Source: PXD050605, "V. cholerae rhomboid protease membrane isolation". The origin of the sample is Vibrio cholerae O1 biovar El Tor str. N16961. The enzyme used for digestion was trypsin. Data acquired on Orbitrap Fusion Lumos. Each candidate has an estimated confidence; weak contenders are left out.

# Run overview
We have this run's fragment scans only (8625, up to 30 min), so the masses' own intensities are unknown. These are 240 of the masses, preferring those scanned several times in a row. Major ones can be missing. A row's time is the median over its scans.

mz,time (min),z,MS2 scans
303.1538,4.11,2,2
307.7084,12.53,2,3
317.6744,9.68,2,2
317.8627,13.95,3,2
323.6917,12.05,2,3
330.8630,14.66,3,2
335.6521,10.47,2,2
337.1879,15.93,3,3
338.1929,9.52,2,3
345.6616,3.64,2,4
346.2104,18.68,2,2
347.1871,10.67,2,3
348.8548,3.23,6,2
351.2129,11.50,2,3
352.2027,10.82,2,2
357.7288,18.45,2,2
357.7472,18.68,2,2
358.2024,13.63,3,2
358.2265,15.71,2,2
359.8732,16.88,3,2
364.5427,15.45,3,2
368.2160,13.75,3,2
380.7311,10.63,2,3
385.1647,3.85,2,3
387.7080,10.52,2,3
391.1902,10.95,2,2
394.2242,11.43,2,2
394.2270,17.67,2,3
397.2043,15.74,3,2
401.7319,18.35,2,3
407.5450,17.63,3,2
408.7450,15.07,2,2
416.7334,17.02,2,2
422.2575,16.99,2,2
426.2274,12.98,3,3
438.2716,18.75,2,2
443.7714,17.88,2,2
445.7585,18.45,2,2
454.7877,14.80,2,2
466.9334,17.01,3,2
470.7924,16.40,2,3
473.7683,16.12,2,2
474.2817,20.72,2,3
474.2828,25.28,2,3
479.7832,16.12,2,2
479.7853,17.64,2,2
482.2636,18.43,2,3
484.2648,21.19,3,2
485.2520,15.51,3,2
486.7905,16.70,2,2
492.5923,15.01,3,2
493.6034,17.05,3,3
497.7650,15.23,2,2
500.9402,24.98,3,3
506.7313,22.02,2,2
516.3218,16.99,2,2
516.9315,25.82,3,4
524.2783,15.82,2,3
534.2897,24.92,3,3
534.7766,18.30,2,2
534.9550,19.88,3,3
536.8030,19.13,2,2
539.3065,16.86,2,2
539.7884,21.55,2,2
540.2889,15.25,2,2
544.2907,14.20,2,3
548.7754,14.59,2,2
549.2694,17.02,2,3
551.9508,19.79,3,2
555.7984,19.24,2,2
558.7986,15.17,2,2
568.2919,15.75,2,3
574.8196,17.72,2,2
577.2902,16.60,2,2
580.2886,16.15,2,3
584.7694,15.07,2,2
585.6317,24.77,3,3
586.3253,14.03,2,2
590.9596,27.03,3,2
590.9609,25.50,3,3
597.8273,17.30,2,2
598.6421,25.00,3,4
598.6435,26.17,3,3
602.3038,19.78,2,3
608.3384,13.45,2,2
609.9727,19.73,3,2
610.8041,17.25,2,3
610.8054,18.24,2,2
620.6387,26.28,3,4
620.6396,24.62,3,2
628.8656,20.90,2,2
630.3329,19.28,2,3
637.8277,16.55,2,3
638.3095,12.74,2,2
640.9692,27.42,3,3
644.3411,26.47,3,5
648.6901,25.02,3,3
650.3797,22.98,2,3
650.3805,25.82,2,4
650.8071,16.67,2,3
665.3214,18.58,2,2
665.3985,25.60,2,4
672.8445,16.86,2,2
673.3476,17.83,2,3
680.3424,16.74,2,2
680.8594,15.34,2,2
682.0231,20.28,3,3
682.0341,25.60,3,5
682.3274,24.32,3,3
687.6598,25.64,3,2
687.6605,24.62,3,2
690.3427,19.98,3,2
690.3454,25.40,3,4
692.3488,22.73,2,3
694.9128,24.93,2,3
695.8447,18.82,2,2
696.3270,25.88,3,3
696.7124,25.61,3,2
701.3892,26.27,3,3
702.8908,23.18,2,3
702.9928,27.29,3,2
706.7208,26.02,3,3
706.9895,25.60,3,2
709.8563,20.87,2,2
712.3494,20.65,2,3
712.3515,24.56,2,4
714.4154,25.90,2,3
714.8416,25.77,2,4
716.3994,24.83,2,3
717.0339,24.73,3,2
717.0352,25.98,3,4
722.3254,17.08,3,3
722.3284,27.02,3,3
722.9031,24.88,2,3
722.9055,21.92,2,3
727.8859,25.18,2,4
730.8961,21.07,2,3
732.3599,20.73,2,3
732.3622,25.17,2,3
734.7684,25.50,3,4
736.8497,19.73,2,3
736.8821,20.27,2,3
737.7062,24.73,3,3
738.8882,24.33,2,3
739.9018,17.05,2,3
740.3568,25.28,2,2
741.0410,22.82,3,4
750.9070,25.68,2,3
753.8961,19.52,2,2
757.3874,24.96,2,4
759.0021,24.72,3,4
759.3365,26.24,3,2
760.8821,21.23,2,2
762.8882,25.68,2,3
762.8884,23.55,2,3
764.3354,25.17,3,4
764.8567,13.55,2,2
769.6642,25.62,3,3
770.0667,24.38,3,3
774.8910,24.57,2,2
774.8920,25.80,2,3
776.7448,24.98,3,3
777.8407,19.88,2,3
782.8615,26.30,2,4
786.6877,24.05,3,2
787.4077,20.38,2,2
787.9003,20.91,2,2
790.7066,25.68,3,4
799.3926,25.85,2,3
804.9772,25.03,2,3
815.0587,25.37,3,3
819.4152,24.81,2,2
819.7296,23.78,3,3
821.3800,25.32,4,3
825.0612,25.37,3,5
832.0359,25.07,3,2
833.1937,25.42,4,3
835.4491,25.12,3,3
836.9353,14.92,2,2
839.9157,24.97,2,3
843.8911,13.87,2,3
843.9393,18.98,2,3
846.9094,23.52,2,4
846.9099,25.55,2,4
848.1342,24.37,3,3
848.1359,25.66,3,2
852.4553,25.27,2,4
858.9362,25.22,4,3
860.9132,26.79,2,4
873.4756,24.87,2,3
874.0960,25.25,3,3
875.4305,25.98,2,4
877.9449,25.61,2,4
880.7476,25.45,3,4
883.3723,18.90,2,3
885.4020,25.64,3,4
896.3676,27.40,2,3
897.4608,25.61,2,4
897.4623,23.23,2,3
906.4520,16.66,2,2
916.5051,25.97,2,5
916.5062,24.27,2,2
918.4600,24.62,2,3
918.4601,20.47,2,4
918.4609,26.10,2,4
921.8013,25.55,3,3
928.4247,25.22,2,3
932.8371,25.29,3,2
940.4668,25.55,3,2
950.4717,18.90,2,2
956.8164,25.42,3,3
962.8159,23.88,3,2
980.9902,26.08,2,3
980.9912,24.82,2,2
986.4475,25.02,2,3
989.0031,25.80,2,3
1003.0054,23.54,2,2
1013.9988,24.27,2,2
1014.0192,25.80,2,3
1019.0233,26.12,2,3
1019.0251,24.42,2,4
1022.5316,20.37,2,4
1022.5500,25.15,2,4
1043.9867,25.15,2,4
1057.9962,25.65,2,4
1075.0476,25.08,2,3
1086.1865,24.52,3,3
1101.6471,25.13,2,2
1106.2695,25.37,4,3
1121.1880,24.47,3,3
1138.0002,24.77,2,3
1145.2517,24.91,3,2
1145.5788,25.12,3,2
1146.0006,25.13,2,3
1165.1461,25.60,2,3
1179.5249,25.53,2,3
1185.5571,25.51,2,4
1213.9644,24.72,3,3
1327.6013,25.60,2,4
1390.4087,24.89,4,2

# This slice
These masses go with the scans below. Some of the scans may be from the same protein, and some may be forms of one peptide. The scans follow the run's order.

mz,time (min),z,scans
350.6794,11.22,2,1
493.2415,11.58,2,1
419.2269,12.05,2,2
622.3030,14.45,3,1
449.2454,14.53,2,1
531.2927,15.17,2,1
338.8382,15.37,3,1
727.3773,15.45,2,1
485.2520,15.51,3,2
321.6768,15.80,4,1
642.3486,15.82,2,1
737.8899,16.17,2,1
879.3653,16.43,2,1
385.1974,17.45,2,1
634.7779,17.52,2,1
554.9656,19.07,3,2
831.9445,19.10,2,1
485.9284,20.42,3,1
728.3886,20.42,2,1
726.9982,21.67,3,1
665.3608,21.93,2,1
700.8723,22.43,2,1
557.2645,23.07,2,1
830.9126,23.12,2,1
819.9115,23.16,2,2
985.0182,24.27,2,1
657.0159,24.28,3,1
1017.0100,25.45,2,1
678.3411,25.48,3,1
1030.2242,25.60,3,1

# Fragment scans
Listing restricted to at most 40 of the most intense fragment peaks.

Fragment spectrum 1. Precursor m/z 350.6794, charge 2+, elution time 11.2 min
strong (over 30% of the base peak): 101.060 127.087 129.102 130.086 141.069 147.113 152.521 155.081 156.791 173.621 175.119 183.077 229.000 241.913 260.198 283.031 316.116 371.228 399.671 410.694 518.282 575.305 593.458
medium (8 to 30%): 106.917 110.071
Candidates, best first: unknown

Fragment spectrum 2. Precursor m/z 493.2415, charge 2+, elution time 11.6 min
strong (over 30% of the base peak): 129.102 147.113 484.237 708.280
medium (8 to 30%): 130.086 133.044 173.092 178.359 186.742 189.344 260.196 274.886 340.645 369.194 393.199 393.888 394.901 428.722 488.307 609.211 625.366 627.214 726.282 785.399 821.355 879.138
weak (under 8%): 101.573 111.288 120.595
Candidates, best first:
- EAC[Carbamidomethyl]HEVLK (prob. 99%)
Source protein: Citrate synthase (VC_2092, Q9KQA8)
Fragment assignments: 147.113 y1+ | 260.196 y2+ | 488.307 y4+ | 625.366 y5+ | 785.399 y6+ | 393.199 y6++ | 428.722 y7++ | 627.214 b5+ | 726.282 b6+ | 129.102 y1-H2O+ | 130.086 y1-NH3+ | 609.211 b5-H2O+ | 708.280 b6-H2O+ | 821.355 b7-H2O+ | 173.092 a2+ | 484.237 prec-H2O++ | 133.044 Imm-C(cam)

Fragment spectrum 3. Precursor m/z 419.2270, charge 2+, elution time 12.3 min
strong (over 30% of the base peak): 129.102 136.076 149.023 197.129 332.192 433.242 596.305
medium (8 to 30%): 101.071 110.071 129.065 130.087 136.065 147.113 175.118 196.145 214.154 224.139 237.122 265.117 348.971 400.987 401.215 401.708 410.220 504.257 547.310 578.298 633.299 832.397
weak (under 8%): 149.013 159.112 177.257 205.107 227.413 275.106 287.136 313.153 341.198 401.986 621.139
Candidates, best first:
- QLYTGQK (prob. 98%)
Source protein: Citrate synthase (VC_2092, Q9KQA8)
Fragment assignments: 147.113 y1+ | 332.192 y3+ | 433.242 y4+ | 596.305 y5+ | 129.102 y1-H2O+ | 130.087 y1-NH3+ | 578.298 y5-H2O+ | 224.139 b2-H2O+ | 101.071 a1+ | 214.154 a2+ | 410.220 prec-H2O++ | 237.122 int(YT-CO) | 265.117 int(YT) | 287.136 int(TGQ) | 136.076 Imm-Y

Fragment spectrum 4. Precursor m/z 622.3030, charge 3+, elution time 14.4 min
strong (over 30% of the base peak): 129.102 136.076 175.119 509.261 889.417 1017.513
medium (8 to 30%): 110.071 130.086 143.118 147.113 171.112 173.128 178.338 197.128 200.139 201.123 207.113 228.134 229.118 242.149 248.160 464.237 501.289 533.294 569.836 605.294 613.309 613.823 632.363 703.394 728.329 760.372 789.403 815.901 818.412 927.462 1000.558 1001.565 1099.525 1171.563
Candidates, best first:
- YAPVKSDDNGDAVVADTK (prob. 90%)
Source protein: Sigma-54 dependent response regulator (VC_2135, Q9KQ67)
Fragment assignments: 147.113 y1+ | 248.160 y2+ | 533.294 y5+ | 632.363 y6+ | 703.394 y7+ | 818.412 y8+ | 815.901 y16++ | 129.102 y1-H2O+ | 130.086 y1-NH3+ | 207.113 a2+ | 136.076 Imm-Y

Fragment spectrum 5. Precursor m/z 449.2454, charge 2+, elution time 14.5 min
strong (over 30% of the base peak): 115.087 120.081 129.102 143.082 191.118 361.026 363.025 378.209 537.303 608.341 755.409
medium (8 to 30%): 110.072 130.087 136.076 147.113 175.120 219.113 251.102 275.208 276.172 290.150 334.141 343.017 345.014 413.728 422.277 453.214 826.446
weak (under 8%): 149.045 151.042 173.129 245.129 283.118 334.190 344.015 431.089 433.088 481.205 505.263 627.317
Candidates, best first:
- AAFADFKK (prob. 99%)
Source protein: Outer membrane protein assembly factor BamD (bamD, Q9KU21)
Fragment assignments: 147.113 y1+ | 275.208 y2+ | 422.277 y3+ | 537.303 y4+ | 608.341 y5+ | 755.409 y6+ | 378.209 y6++ | 826.446 y7+ | 413.728 y7++ | 143.082 b2+ | 290.150 b3+ | 129.102 y1-H2O+ | 130.087 y1-NH3+ | 115.087 a2+ | 191.118 int(AF-CO) | 219.113 int(AF) | 276.172 int(FK) | 334.141 int(FAD) | 481.205 int(FADF) | 120.081 Imm-F

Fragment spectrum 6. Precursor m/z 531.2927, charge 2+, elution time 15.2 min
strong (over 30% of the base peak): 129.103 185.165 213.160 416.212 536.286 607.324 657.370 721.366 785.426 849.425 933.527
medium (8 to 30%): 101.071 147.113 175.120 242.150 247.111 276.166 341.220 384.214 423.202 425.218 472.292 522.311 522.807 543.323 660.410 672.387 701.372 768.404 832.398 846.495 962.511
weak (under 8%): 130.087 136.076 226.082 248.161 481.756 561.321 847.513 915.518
Candidates, best first:
- VLQNALM[Oxidation]TR (prob. 99%)
Source protein: Thiol peroxidase (tpx, P0C6P9)
Fragment assignments: 175.120 y1+ | 276.166 y2+ | 423.202 y3+ | 536.286 y4+ | 607.324 y5+ | 721.366 y6+ | 849.425 y7+ | 425.218 y7++ | 962.511 y8+ | 481.756 y8++ | 213.160 b2+ | 341.220 b3+ | 472.292 y4-CH4SO+ | 543.323 y5-CH4SO+ | 657.370 y6-CH4SO+ | 785.426 y7-CH4SO+ | 832.398 y7-NH3+ | 416.212 y7-H2O++ | 768.404 b7-H2O+ | 185.165 a2+ | 242.150 int(LQ) | 101.071 Imm-Q

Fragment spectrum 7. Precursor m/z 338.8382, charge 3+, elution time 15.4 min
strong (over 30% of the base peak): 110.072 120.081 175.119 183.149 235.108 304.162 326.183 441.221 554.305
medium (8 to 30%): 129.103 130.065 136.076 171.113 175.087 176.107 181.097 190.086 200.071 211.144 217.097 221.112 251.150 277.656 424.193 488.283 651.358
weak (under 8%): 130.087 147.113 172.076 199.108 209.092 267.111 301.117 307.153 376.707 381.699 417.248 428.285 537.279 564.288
Candidates, best first:
- DFTPLHER (prob. 99%)
Source protein: Citrate synthase (VC_2092, Q9KQA8)
Fragment assignments: 175.119 y1+ | 304.162 y2+ | 441.221 y3+ | 221.112 y3++ | 554.305 y4+ | 277.656 y4++ | 651.358 y5+ | 326.183 y5++ | 376.707 y6++ | 424.193 y3-NH3+ | 537.279 y4-NH3+ | 235.108 a2+ | 171.113 int(TP-CO) | 181.097 int(TP-H2O) | 183.149 int(PL-CO) | 199.108 int(TP) | 211.144 int(PL) | 251.150 int(LH) | 267.111 int(HE) | 110.072 Imm-H | 120.081 Imm-F

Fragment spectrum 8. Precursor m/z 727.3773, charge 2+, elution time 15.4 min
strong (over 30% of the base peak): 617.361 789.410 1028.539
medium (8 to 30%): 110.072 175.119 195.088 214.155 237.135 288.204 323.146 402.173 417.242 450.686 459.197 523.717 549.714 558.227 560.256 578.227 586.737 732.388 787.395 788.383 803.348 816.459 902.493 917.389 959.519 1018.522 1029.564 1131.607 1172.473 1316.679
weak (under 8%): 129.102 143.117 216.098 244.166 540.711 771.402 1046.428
Candidates, best first:
- HGQISDDNITVVR (prob. 90%)
Source protein: 6,7-dimethyl-8-ribityllumazine synthase (ribH, Q9KPU4)
Fragment assignments: 175.119 y1+ | 816.459 y7+ | 1018.522 y9+ | 1131.607 y10+ | 1316.679 y12+ | 195.088 b2+ | 323.146 b3+ | 110.072 Imm-H

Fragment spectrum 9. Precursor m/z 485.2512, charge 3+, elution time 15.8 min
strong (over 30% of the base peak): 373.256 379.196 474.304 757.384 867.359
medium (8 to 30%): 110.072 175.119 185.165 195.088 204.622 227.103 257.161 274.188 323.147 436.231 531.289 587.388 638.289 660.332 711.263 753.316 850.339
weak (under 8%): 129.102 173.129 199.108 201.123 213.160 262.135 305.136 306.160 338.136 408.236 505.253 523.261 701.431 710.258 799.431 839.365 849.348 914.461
Same neutral mass as scan 8, at another charge and at about the same time. Recurring here: that scan's b2+, b3+ and y1+.
Candidates, best first:
- HGQISDDNITVVR (prob. 99%)
Source protein: 6,7-dimethyl-8-ribityllumazine synthase (ribH, Q9KPU4)
Fragment assignments: 175.119 y1+ | 274.188 y2+ | 373.256 y3+ | 474.304 y4+ | 587.388 y5+ | 701.431 y6+ | 195.088 b2+ | 323.147 b3+ | 436.231 b4+ | 523.261 b5+ | 262.135 b5++ | 638.289 b6+ | 753.316 b7+ | 867.359 b8+ | 257.161 y2-NH3+ | 799.431 y7-NH3+ | 914.461 y8-NH3+ | 305.136 b3-H2O+ | 505.253 b5-H2O+ | 849.348 b8-H2O+ | 850.339 b8-NH3+ | 408.236 a4+ | 839.365 a8+ | 173.129 int(IS-CO) | 201.123 int(IS) | 110.072 Imm-H

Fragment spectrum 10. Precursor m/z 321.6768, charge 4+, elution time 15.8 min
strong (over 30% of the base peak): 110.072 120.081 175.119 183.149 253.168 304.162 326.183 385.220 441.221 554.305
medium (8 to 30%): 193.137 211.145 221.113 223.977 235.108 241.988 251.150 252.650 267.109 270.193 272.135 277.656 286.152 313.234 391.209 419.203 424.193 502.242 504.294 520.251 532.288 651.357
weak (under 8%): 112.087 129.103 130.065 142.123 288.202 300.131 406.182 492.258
Compared with scan 7, this peptide measures about 269.19 Da heavier. Recurring here: scan 7's y1+, y2+, y3+, y3++, y4+, y4++, y5+ and y5++.
Candidates, best first:
- LRDFTPLHER (prob. 99%)
Source protein: Citrate synthase (VC_2092, Q9KQA8)
Fragment assignments: 175.119 y1+ | 304.162 y2+ | 441.221 y3+ | 221.113 y3++ | 554.305 y4+ | 277.656 y4++ | 651.357 y5+ | 326.183 y5++ | 270.193 b2+ | 385.220 b3+ | 532.288 b4+ | 286.152 y2-H2O+ | 424.193 y3-NH3+ | 253.168 b2-NH3+ | 504.294 a4+ | 183.149 int(PL-CO) | 211.145 int(PL) | 251.150 int(LH) | 267.109 int(HE) | 272.135 int(RD) | 419.203 int(RDF) | 520.251 int(RDFT) | 110.072 Imm-H | 112.087 Imm-R-NH3 | 120.081 Imm-F

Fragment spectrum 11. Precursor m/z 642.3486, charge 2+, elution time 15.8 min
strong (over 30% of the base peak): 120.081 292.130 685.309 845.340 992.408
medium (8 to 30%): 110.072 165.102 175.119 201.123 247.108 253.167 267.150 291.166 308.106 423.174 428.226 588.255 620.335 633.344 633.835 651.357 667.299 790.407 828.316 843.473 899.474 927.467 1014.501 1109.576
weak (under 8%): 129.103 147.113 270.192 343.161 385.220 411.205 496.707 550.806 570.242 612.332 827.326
Same neutral mass as scan 10, in a different charge state and at about the same time. Recurring here: scan 10's b2+, b3+, y1+ and y5+.
Candidates, best first:
- LRDFTPLHER (prob. 99%)
Source protein: Citrate synthase (VC_2092, Q9KQA8)
Fragment assignments: 175.119 y1+ | 651.357 y5+ | 899.474 y7+ | 1014.501 y8+ | 270.192 b2+ | 385.220 b3+ | 843.473 b7+ | 1109.576 b9+ | 253.167 b2-NH3+ | 633.835 prec-NH3++ | 110.072 Imm-H | 120.081 Imm-F
Likely also present: SGFFC[Carbamidomethyl]PC[Carbamidomethyl]HGSK, charge 2, m/z 642.27; its peaks: 147.113 y1+ | 291.166 y3+ | 292.130 b3+ | 428.226 y4+ | 588.255 y5+ | 685.309 y6+ | 845.340 y7+ | 992.408 y8+

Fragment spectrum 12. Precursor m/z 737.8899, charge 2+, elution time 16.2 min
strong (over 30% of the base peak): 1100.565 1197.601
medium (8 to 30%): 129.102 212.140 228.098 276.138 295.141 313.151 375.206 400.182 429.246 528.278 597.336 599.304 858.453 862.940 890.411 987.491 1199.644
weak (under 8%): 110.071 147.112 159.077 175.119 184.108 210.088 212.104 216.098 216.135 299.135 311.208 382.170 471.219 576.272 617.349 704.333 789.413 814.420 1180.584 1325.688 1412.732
Candidates, best first:
- M[Oxidation]KVIEGGFPAPNAK (prob. 99%)
Source protein: 6,7-dimethyl-8-ribityllumazine synthase (ribH, Q9KPU4)
Fragment assignments: 147.112 y1+ | 429.246 y4+ | 597.336 y6+ | 858.453 y9+ | 987.491 y10+ | 1100.565 y11+ | 1199.644 y12+ | 276.138 b2+ | 375.206 b3+ | 129.102 y1-H2O+ | 212.140 b2-CH4SO+ | 311.208 b3-CH4SO+

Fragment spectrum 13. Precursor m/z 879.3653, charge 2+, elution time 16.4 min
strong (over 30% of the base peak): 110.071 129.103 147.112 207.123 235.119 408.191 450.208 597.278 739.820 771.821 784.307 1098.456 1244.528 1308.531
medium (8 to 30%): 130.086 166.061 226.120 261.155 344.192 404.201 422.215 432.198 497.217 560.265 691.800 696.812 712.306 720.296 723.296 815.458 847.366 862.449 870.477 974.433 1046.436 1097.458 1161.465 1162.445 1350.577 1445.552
Candidates, best first:
- GGTPHFDYVC[Carbamidomethyl]SEM[Oxidation]NK (prob. 99%)
Source protein: 6,7-dimethyl-8-ribityllumazine synthase (ribH, Q9KPU4)
Fragment assignments: 147.112 y1+ | 261.155 y2+ | 408.191 y3+ | 784.307 y6+ | 1046.436 y8+ | 1161.465 y9+ | 1308.531 y10+ | 723.296 y11++ | 771.821 y12++ | 450.208 b5+ | 597.278 b6+ | 712.306 b7+ | 974.433 b9+ | 129.103 y1-H2O+ | 130.086 y1-NH3+ | 344.192 y3-CH4SO+ | 560.265 y5-CH4SO+ | 720.296 y6-CH4SO+ | 1097.458 y9-CH4SO+ | 1244.528 y10-CH4SO+ | 739.820 y12-CH4SO++ | 432.198 b5-H2O+ | 422.215 a5+ | 847.366 prec-CH4SO++ | 207.123 int(PH-CO) | 235.119 int(PH) | 497.217 int(PHFD) | 110.071 Imm-H

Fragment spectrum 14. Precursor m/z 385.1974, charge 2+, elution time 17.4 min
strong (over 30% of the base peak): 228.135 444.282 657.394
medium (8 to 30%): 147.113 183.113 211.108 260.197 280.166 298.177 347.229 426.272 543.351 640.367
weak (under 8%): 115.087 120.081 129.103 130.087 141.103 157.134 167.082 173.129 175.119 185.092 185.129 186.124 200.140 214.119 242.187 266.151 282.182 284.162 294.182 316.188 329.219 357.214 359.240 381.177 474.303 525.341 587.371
Candidates, best first:
- AAFADFK (prob. 85%)
- anything else (prob. 15%)
Source protein: Outer membrane protein assembly factor BamD (bamD, Q9KU21)
Fragment assignments: 147.113 y1+ | 294.182 y2+ | 129.103 y1-H2O+ | 130.087 y1-NH3+ | 115.087 a2+ | 120.081 Imm-F
Likely also present: INVPSLK, charge 2, m/z 385.74; its peaks: 228.135 b2+ | 260.197 y2+ | 347.229 y3+ | 444.282 y4+ | 543.351 y5+ | 657.394 y6+

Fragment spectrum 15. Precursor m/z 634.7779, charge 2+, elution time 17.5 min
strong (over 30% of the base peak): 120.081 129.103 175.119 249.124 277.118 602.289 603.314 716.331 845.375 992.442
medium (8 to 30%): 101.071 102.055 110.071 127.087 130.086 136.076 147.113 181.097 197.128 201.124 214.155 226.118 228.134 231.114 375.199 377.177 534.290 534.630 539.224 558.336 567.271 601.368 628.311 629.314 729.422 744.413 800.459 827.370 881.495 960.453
Candidates, best first:
- EFFENPQSDR (prob. 99%)
Source protein: Amino acid ABC transporter, ATP-binding protein (VC_1359, Q9KSA0)
Fragment assignments: 175.119 y1+ | 377.177 y3+ | 602.289 y5+ | 716.331 y6+ | 845.375 y7+ | 992.442 y8+ | 277.118 b2+ | 827.370 y7-H2O+ | 102.055 a1+ | 249.124 a2+ | 226.118 int(PQ) | 101.071 Imm-Q | 120.081 Imm-F

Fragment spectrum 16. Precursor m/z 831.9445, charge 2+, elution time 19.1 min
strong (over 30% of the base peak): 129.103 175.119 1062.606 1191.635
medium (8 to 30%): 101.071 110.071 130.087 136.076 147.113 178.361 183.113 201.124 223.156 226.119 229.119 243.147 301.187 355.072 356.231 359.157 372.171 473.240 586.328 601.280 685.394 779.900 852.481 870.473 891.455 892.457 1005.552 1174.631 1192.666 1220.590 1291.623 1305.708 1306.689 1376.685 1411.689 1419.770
Candidates, best first:
- KDDIEPLANHLIER (prob. 90%)
Source protein: Sigma-54 dependent response regulator (VC_2135, Q9KQ67)
Fragment assignments: 175.119 y1+ | 852.481 y7+ | 1062.606 y9+ | 1191.635 y10+ | 1419.770 y12+ | 359.157 b3+ | 601.280 b5+ | 1174.631 y10-NH3+ | 226.119 b2-H2O+ | 201.124 int(DI-CO) | 229.119 int(DI) | 110.071 Imm-H

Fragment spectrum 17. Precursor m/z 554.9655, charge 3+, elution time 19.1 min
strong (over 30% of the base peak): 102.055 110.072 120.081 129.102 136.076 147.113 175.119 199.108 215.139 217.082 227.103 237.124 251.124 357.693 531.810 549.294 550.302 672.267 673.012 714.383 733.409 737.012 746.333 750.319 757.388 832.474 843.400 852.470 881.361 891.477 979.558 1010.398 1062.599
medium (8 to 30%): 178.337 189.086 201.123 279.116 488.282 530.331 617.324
Same neutral mass as scan 16, at another charge and at about the same time. Shared peaks include that scan's y1+, y7+ and y9+.
Candidates, best first:
- KDDIEPLANHLIER (prob. 90%)
Source protein: Sigma-54 dependent response regulator (VC_2135, Q9KQ67)
Fragment assignments: 175.119 y1+ | 530.331 y4+ | 852.470 y7+ | 1062.599 y9+ | 531.810 y9++ | 227.103 b2-NH3+ | 549.294 prec-NH3+++ | 102.055 Imm-E | 110.072 Imm-H

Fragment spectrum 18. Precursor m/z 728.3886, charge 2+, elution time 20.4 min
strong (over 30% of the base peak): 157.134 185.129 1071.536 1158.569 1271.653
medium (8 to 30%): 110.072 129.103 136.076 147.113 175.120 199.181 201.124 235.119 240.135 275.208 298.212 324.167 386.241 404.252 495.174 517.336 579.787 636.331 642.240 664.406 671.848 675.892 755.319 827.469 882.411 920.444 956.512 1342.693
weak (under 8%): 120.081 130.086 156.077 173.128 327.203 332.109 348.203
Candidates, best first:
- IALSDEYFIEKK (prob. 99%)
Source protein: Citrate synthase (VC_2092, Q9KQA8)
Fragment assignments: 147.113 y1+ | 275.208 y2+ | 404.252 y3+ | 517.336 y4+ | 664.406 y5+ | 827.469 y6+ | 956.512 y7+ | 1071.536 y8+ | 1158.569 y9+ | 579.787 y9++ | 1271.653 y10+ | 636.331 y10++ | 1342.693 y11+ | 671.848 y11++ | 185.129 b2+ | 298.212 b3+ | 129.103 y1-H2O+ | 130.086 y1-NH3+ | 386.241 y3-H2O+ | 157.134 a2+ | 173.128 int(LS-CO) | 201.124 int(LS) | 332.109 int(SDE) | 495.174 int(SDEY) | 120.081 Imm-F | 136.076 Imm-Y

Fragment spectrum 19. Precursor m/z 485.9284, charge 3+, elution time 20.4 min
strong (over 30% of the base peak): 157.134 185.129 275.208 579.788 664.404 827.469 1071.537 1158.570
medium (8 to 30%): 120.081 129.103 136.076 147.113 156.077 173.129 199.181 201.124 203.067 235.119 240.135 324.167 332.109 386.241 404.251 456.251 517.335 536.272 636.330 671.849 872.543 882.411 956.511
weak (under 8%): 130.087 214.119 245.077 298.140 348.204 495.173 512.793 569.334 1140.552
Same neutral mass as scan 18, at another charge and at about the same time. Shared peaks include scan 18's y5+, y6+, y7+, y8+, y9+, y9++, y10++ and y11++.
Candidates, best first:
- IALSDEYFIEKK (prob. 99%)
Source protein: Citrate synthase (VC_2092, Q9KQA8)
Fragment assignments: 147.113 y1+ | 275.208 y2+ | 404.251 y3+ | 517.335 y4+ | 664.404 y5+ | 827.469 y6+ | 956.511 y7+ | 1071.537 y8+ | 536.272 y8++ | 1158.570 y9+ | 579.788 y9++ | 636.330 y10++ | 671.849 y11++ | 185.129 b2+ | 129.103 y1-H2O+ | 130.087 y1-NH3+ | 386.241 y3-H2O+ | 1140.552 y9-H2O+ | 157.134 a2+ | 173.129 int(LS-CO) | 201.124 int(LS) | 203.067 int(SD) | 245.077 int(DE) | 332.109 int(SDE) | 495.173 int(SDEY) | 120.081 Imm-F | 136.076 Imm-Y

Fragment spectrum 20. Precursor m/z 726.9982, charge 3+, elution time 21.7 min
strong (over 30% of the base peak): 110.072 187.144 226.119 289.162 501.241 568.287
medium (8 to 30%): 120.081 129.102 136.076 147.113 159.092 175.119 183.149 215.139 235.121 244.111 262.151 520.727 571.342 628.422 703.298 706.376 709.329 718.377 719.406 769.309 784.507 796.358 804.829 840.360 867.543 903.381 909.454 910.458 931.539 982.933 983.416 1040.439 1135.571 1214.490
Candidates, best first:
- TIGWIAHWNEMHSDPDNR (prob. 99%)
Source protein: Citrate synthase (VC_2092, Q9KQA8)
Fragment assignments: 175.119 y1+ | 289.162 y2+ | 501.241 y4+ | 703.298 y6+ | 840.360 y7+ | 1214.490 y10+ | 769.309 y12++ | 804.829 y13++ | 982.933 y16++ | 215.139 b2+ | 187.144 a2+ | 110.072 Imm-H | 159.092 Imm-W

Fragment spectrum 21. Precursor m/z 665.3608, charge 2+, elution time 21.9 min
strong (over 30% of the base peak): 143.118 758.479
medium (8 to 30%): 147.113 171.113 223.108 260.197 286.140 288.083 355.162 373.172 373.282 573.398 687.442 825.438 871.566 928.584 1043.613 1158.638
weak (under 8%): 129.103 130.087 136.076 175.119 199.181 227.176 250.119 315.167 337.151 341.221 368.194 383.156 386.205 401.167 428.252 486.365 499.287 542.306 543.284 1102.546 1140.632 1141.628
Candidates, best first:
- LLNYPWPGNVR as its M+1 isotope (prob. 80%)
- anything else (prob. 20%)
Source protein: Sigma-54 dependent response regulator (VC_2135, Q9KQ67), if the peptide is right
Fragment assignments: 175.119 y1+ | 542.306 y5+ | 825.438 y7+ | 1102.546 y9+ | 227.176 b2+ | 341.221 b3+ | 199.181 a2+ | 136.076 Imm-Y

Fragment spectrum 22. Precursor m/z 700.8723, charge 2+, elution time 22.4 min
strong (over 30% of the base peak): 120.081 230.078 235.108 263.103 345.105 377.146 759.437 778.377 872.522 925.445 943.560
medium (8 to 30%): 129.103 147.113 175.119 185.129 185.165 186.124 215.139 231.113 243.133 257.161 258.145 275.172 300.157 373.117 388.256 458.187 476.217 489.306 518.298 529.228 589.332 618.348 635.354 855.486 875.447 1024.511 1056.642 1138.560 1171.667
Candidates, best first:
- NDDLALGLATIER (prob. 99%)
Source protein: Outer membrane protein assembly factor BamD (bamD, Q9KU21)
Fragment assignments: 175.119 y1+ | 518.298 y4+ | 589.332 y5+ | 759.437 y7+ | 872.522 y8+ | 943.560 y9+ | 1056.642 y10+ | 1171.667 y11+ | 230.078 b2+ | 345.105 b3+ | 458.187 b4+ | 529.228 b5+ | 185.129 int(LA) | 215.139 int(TI) | 243.133 int(IE) | 300.157 int(DLA)

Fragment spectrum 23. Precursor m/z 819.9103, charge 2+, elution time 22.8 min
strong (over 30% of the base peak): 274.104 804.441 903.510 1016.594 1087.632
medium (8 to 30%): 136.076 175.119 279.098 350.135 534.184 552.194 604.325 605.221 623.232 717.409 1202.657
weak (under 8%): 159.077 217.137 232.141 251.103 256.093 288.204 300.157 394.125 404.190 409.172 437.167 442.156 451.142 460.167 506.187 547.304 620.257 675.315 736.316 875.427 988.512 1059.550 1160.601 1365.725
Candidates, best first:
- TGDYDAIVSLGC[Carbamidomethyl]VIR (prob. 99%)
Source protein: 6,7-dimethyl-8-ribityllumazine synthase (ribH, Q9KPU4)
Fragment assignments: 175.119 y1+ | 288.204 y2+ | 547.304 y4+ | 604.325 y5+ | 717.409 y6+ | 804.441 y7+ | 903.510 y8+ | 1016.594 y9+ | 1087.632 y10+ | 1202.657 y11+ | 1365.725 y12+ | 159.077 b2+ | 274.104 b3+ | 437.167 b4+ | 552.194 b5+ | 623.232 b6+ | 736.316 b7+ | 256.093 b3-H2O+ | 534.184 b5-H2O+ | 605.221 b6-H2O+ | 409.172 a4+ | 251.103 int(DY-CO) | 279.098 int(DY) | 300.157 int(DAI) | 350.135 int(YDA) | 394.125 int(DYD) | 136.076 Imm-Y

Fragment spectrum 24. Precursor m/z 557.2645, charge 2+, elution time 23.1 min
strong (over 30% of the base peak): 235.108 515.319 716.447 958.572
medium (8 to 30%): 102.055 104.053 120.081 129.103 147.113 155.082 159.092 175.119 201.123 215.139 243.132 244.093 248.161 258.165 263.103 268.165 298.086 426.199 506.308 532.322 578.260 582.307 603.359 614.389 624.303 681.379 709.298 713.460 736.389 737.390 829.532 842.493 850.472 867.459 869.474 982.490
Candidates, best first:
- MDWVLYMR (prob. 99%)
Source protein: Outer membrane protein assembly factor BamD (bamD, Q9KU21)
Fragment assignments: 175.119 y1+ | 582.307 y4+ | 681.379 y5+ | 867.459 y6+ | 982.490 y7+ | 104.053 Imm-M | 159.092 Imm-W
Likely also present: APIHLALLEVVPGITK, charge 3, m/z 557.68; its peaks: 147.113 y1+ | 248.161 y2+ | 515.319 y5+ | 614.389 y6+ | 713.460 y7+ | 716.447 b7+ | 829.532 b8+ | 958.572 b9+

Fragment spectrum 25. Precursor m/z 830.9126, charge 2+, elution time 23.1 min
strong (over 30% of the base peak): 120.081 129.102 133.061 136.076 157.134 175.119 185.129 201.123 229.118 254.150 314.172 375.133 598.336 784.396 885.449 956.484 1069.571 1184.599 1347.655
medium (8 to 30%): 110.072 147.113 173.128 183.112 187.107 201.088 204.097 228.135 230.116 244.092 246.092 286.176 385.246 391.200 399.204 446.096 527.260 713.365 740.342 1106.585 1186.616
Candidates, best first:
- LAEYDLATADFYLR (prob. 99%)
Source protein: Outer membrane protein assembly factor BamD (bamD, Q9KU21)
Fragment assignments: 175.119 y1+ | 598.336 y4+ | 713.365 y5+ | 784.396 y6+ | 885.449 y7+ | 956.484 y8+ | 1069.571 y9+ | 1184.599 y10+ | 1347.655 y11+ | 185.129 b2+ | 314.172 b3+ | 157.134 a2+ | 286.176 a3+ | 201.088 int(AE) | 201.123 int(DL-CO) | 229.118 int(DL) | 120.081 Imm-F | 136.076 Imm-Y

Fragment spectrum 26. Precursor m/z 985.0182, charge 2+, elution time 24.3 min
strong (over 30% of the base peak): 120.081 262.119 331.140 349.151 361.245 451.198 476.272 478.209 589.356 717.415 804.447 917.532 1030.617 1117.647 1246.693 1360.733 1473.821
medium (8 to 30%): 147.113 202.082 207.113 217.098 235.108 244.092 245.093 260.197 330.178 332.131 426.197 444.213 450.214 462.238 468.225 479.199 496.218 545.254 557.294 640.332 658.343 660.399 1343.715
Candidates, best first:
- FNSFINESLLSGAIDTLK (prob. 99%)
Source protein: 6,7-dimethyl-8-ribityllumazine synthase (ribH, Q9KPU4)
Fragment assignments: 147.113 y1+ | 260.197 y2+ | 361.245 y3+ | 476.272 y4+ | 589.356 y5+ | 660.399 y6+ | 717.415 y7+ | 804.447 y8+ | 917.532 y9+ | 1030.617 y10+ | 1117.647 y11+ | 1246.693 y12+ | 1360.733 y13+ | 1473.821 y14+ | 262.119 b2+ | 349.151 b3+ | 496.218 b4+ | 1343.715 y13-NH3+ | 245.093 b2-NH3+ | 331.140 b3-H2O+ | 478.209 b4-H2O+ | 468.225 a4+ | 202.082 int(NS) | 207.113 int(SF-CO) | 217.098 int(SF-H2O) | 235.108 int(SF) | 244.092 int(NE) | 444.213 int(INES) | 462.238 int(NSFI) | 120.081 Imm-F

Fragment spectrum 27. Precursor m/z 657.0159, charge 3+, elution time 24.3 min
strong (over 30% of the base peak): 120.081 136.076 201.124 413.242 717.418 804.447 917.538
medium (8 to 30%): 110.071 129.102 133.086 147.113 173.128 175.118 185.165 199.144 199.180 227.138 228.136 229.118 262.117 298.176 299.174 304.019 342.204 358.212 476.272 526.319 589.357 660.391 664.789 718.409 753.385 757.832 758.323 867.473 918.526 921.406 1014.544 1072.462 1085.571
The same neutral mass as scan 26, at another charge and at about the same time. Shared peaks include that scan's b2+, y1+, y4+, y5+, y6+, y7+, y8+ and y9+.
Candidates, best first:
- FNSFINESLLSGAIDTLK (prob. 90%)
Source protein: 6,7-dimethyl-8-ribityllumazine synthase (ribH, Q9KPU4)
Fragment assignments: 147.113 y1+ | 476.272 y4+ | 589.357 y5+ | 660.391 y6+ | 717.418 y7+ | 804.447 y8+ | 917.538 y9+ | 262.117 b2+ | 129.102 y1-H2O+ | 921.406 b8-H2O+ | 120.081 Imm-F

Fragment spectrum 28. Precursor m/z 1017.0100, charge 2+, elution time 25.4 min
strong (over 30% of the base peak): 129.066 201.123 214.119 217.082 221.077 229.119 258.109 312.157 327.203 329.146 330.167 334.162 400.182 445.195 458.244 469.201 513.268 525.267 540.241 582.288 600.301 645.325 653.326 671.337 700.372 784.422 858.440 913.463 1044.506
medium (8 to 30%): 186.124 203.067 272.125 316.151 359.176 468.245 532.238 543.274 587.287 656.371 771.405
Candidates, best first:
- GAEAALSALEMINVLSEIDS (prob. 99%)
Source protein: 6,7-dimethyl-8-ribityllumazine synthase (ribH, Q9KPU4)
Fragment assignments: 221.077 y2+ | 334.162 y3+ | 129.066 b2+ | 258.109 b3+ | 329.146 b4+ | 400.182 b5+ | 513.268 b6+ | 600.301 b7+ | 671.337 b8+ | 784.422 b9+ | 913.463 b10+ | 1044.506 b11+ | 203.067 y2-H2O+ | 316.151 y3-H2O+ | 445.195 y4-H2O+ | 582.288 b7-H2O+ | 653.326 b8-H2O+ | 186.124 int(NV-CO) | 201.123 int(LS) | 214.119 int(NV) | 217.082 int(SE) | 229.119 int(ID) | 272.125 int(AEA) | 312.157 int(LSE-H2O) | 327.203 int(INV) | 330.167 int(LSE) | 359.176 int(MIN) | 458.244 int(MINV)

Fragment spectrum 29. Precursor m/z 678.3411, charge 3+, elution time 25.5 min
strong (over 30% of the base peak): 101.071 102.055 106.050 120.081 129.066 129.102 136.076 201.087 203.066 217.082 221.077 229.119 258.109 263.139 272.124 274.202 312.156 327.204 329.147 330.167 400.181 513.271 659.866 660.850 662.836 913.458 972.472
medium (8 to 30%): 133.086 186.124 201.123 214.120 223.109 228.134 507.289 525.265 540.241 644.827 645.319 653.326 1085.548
The same neutral mass as scan 28, in a different charge state and at about the same time. Recurring here: that scan's b2+, b3+, b4+, b5+, b6+, b10+ and y2+.
Candidates, best first:
- GAEAALSALEMINVLSEIDS (prob. 90%)
Source protein: 6,7-dimethyl-8-ribityllumazine synthase (ribH, Q9KPU4)
Fragment assignments: 106.050 y1+ | 221.077 y2+ | 129.066 b2+ | 258.109 b3+ | 329.147 b4+ | 400.181 b5+ | 513.271 b6+ | 913.458 b10+ | 203.066 y2-H2O+ | 653.326 b8-H2O+ | 101.071 a2+ | 272.124 int(AEA) | 312.156 int(LSE-H2O) | 327.204 int(INV) | 330.167 int(LSE) | 102.055 Imm-E

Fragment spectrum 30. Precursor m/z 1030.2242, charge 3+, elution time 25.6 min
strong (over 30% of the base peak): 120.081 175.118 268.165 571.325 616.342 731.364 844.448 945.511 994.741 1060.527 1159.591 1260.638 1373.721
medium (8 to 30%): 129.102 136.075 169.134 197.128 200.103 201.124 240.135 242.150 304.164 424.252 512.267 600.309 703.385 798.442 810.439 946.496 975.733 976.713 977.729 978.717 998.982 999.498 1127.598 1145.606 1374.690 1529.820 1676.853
Candidates, best first:
- GLAQVSLEFSIPVAFGVLTVDTIDQAIER (prob. 99%)
Source protein: 6,7-dimethyl-8-ribityllumazine synthase (ribH, Q9KPU4)
Fragment assignments: 175.118 y1+ | 304.164 y2+ | 616.342 y5+ | 731.364 y6+ | 844.448 y7+ | 1060.527 y9+ | 1159.591 y10+ | 1260.638 y11+ | 1373.721 y12+ | 1529.820 y14+ | 1676.853 y15+ | 242.150 b3+ | 798.442 b8+ | 945.511 b9+ | 1145.606 b11+ | 1127.598 b11-H2O+ | 169.134 int(PV-CO) | 197.128 int(PV) | 200.103 int(AQ) | 201.124 int(SL) | 268.165 int(PVA) | 571.325 int(PVAFGV) | 120.081 Imm-F

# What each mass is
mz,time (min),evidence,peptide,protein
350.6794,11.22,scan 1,unassigned,-
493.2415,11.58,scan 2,EAC[Carbamidomethyl]HEVLK,Citrate synthase (Q9KQA8)
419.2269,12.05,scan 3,QLYTGQK,Citrate synthase (Q9KQA8)
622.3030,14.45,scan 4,YAPVKSDDNGDAVVADTK,Sigma-54 dependent response regulator (Q9KQ67)
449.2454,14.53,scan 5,AAFADFKK,bamD
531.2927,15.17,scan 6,VLQNALM[Oxidation]TR,tpx
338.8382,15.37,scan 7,DFTPLHER,Citrate synthase (Q9KQA8)
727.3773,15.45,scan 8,HGQISDDNITVVR,ribH
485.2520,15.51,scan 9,HGQISDDNITVVR,ribH
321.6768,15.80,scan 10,LRDFTPLHER,Citrate synthase (Q9KQA8)
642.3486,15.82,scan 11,LRDFTPLHER,Citrate synthase (Q9KQA8)
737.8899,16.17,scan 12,M[Oxidation]KVIEGGFPAPNAK,ribH
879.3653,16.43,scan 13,GGTPHFDYVC[Carbamidomethyl]SEM[Oxidation]NK,ribH
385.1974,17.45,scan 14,AAFADFK,bamD
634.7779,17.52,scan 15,EFFENPQSDR,"Amino acid ABC transporter, ATP-binding protein (Q9KSA0)"
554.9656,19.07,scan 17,KDDIEPLANHLIER,Sigma-54 dependent response regulator (Q9KQ67)
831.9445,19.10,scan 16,KDDIEPLANHLIER,Sigma-54 dependent response regulator (Q9KQ67)
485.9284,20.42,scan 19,IALSDEYFIEKK,Citrate synthase (Q9KQA8)
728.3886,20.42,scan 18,IALSDEYFIEKK,Citrate synthase (Q9KQA8)
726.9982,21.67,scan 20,TIGWIAHWNEMHSDPDNR,Citrate synthase (Q9KQA8)
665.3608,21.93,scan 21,LLNYPWPGNVR as its M+1 isotope (uncertain),"Sigma-54 dependent response regulator (Q9KQ67), if the peptide is right"
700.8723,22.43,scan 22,NDDLALGLATIER,bamD
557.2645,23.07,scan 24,MDWVLYMR,bamD
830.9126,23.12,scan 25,LAEYDLATADFYLR,bamD
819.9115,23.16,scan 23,TGDYDAIVSLGC[Carbamidomethyl]VIR,ribH
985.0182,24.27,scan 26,FNSFINESLLSGAIDTLK,ribH
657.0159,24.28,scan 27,FNSFINESLLSGAIDTLK,ribH
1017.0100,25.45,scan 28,GAEAALSALEMINVLSEIDS,ribH
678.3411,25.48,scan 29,GAEAALSALEMINVLSEIDS,ribH
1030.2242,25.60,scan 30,GLAQVSLEFSIPVAFGVLTVDTIDQAIER,ribH

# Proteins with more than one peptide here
- Scans 2, 3, 7, 10, 11, 18, 19 and 20: 6 peptides of Citrate synthase (VC_2092, Q9KQA8). These scans cover residues 323-330, 348-359, 391-408 and 414-430 of its 431 residues.
- Scans 4, 16 and 17: 2 peptides of Sigma-54 dependent response regulator (VC_2135, Q9KQ67). These scans cover residues 120-137 and 306-319 of its 479 residues. Scan 21 may belong here too.
- Scans 5, 14, 22, 24 and 25: 5 peptides of Outer membrane protein assembly factor BamD (bamD, Q9KU21). These scans cover residues 80-92, 103-110, 140-147 and 172-185 of its 241 residues.
- Scans 8, 9, 12, 13, 23, 26, 27, 28, 29 and 30: 7 peptides of 6,7-dimethyl-8-ribityllumazine synthase (ribH, Q9KPU4). These scans cover residues 1-14, 22-39, 41-53, 70-128 and 137-156 of its 156 residues.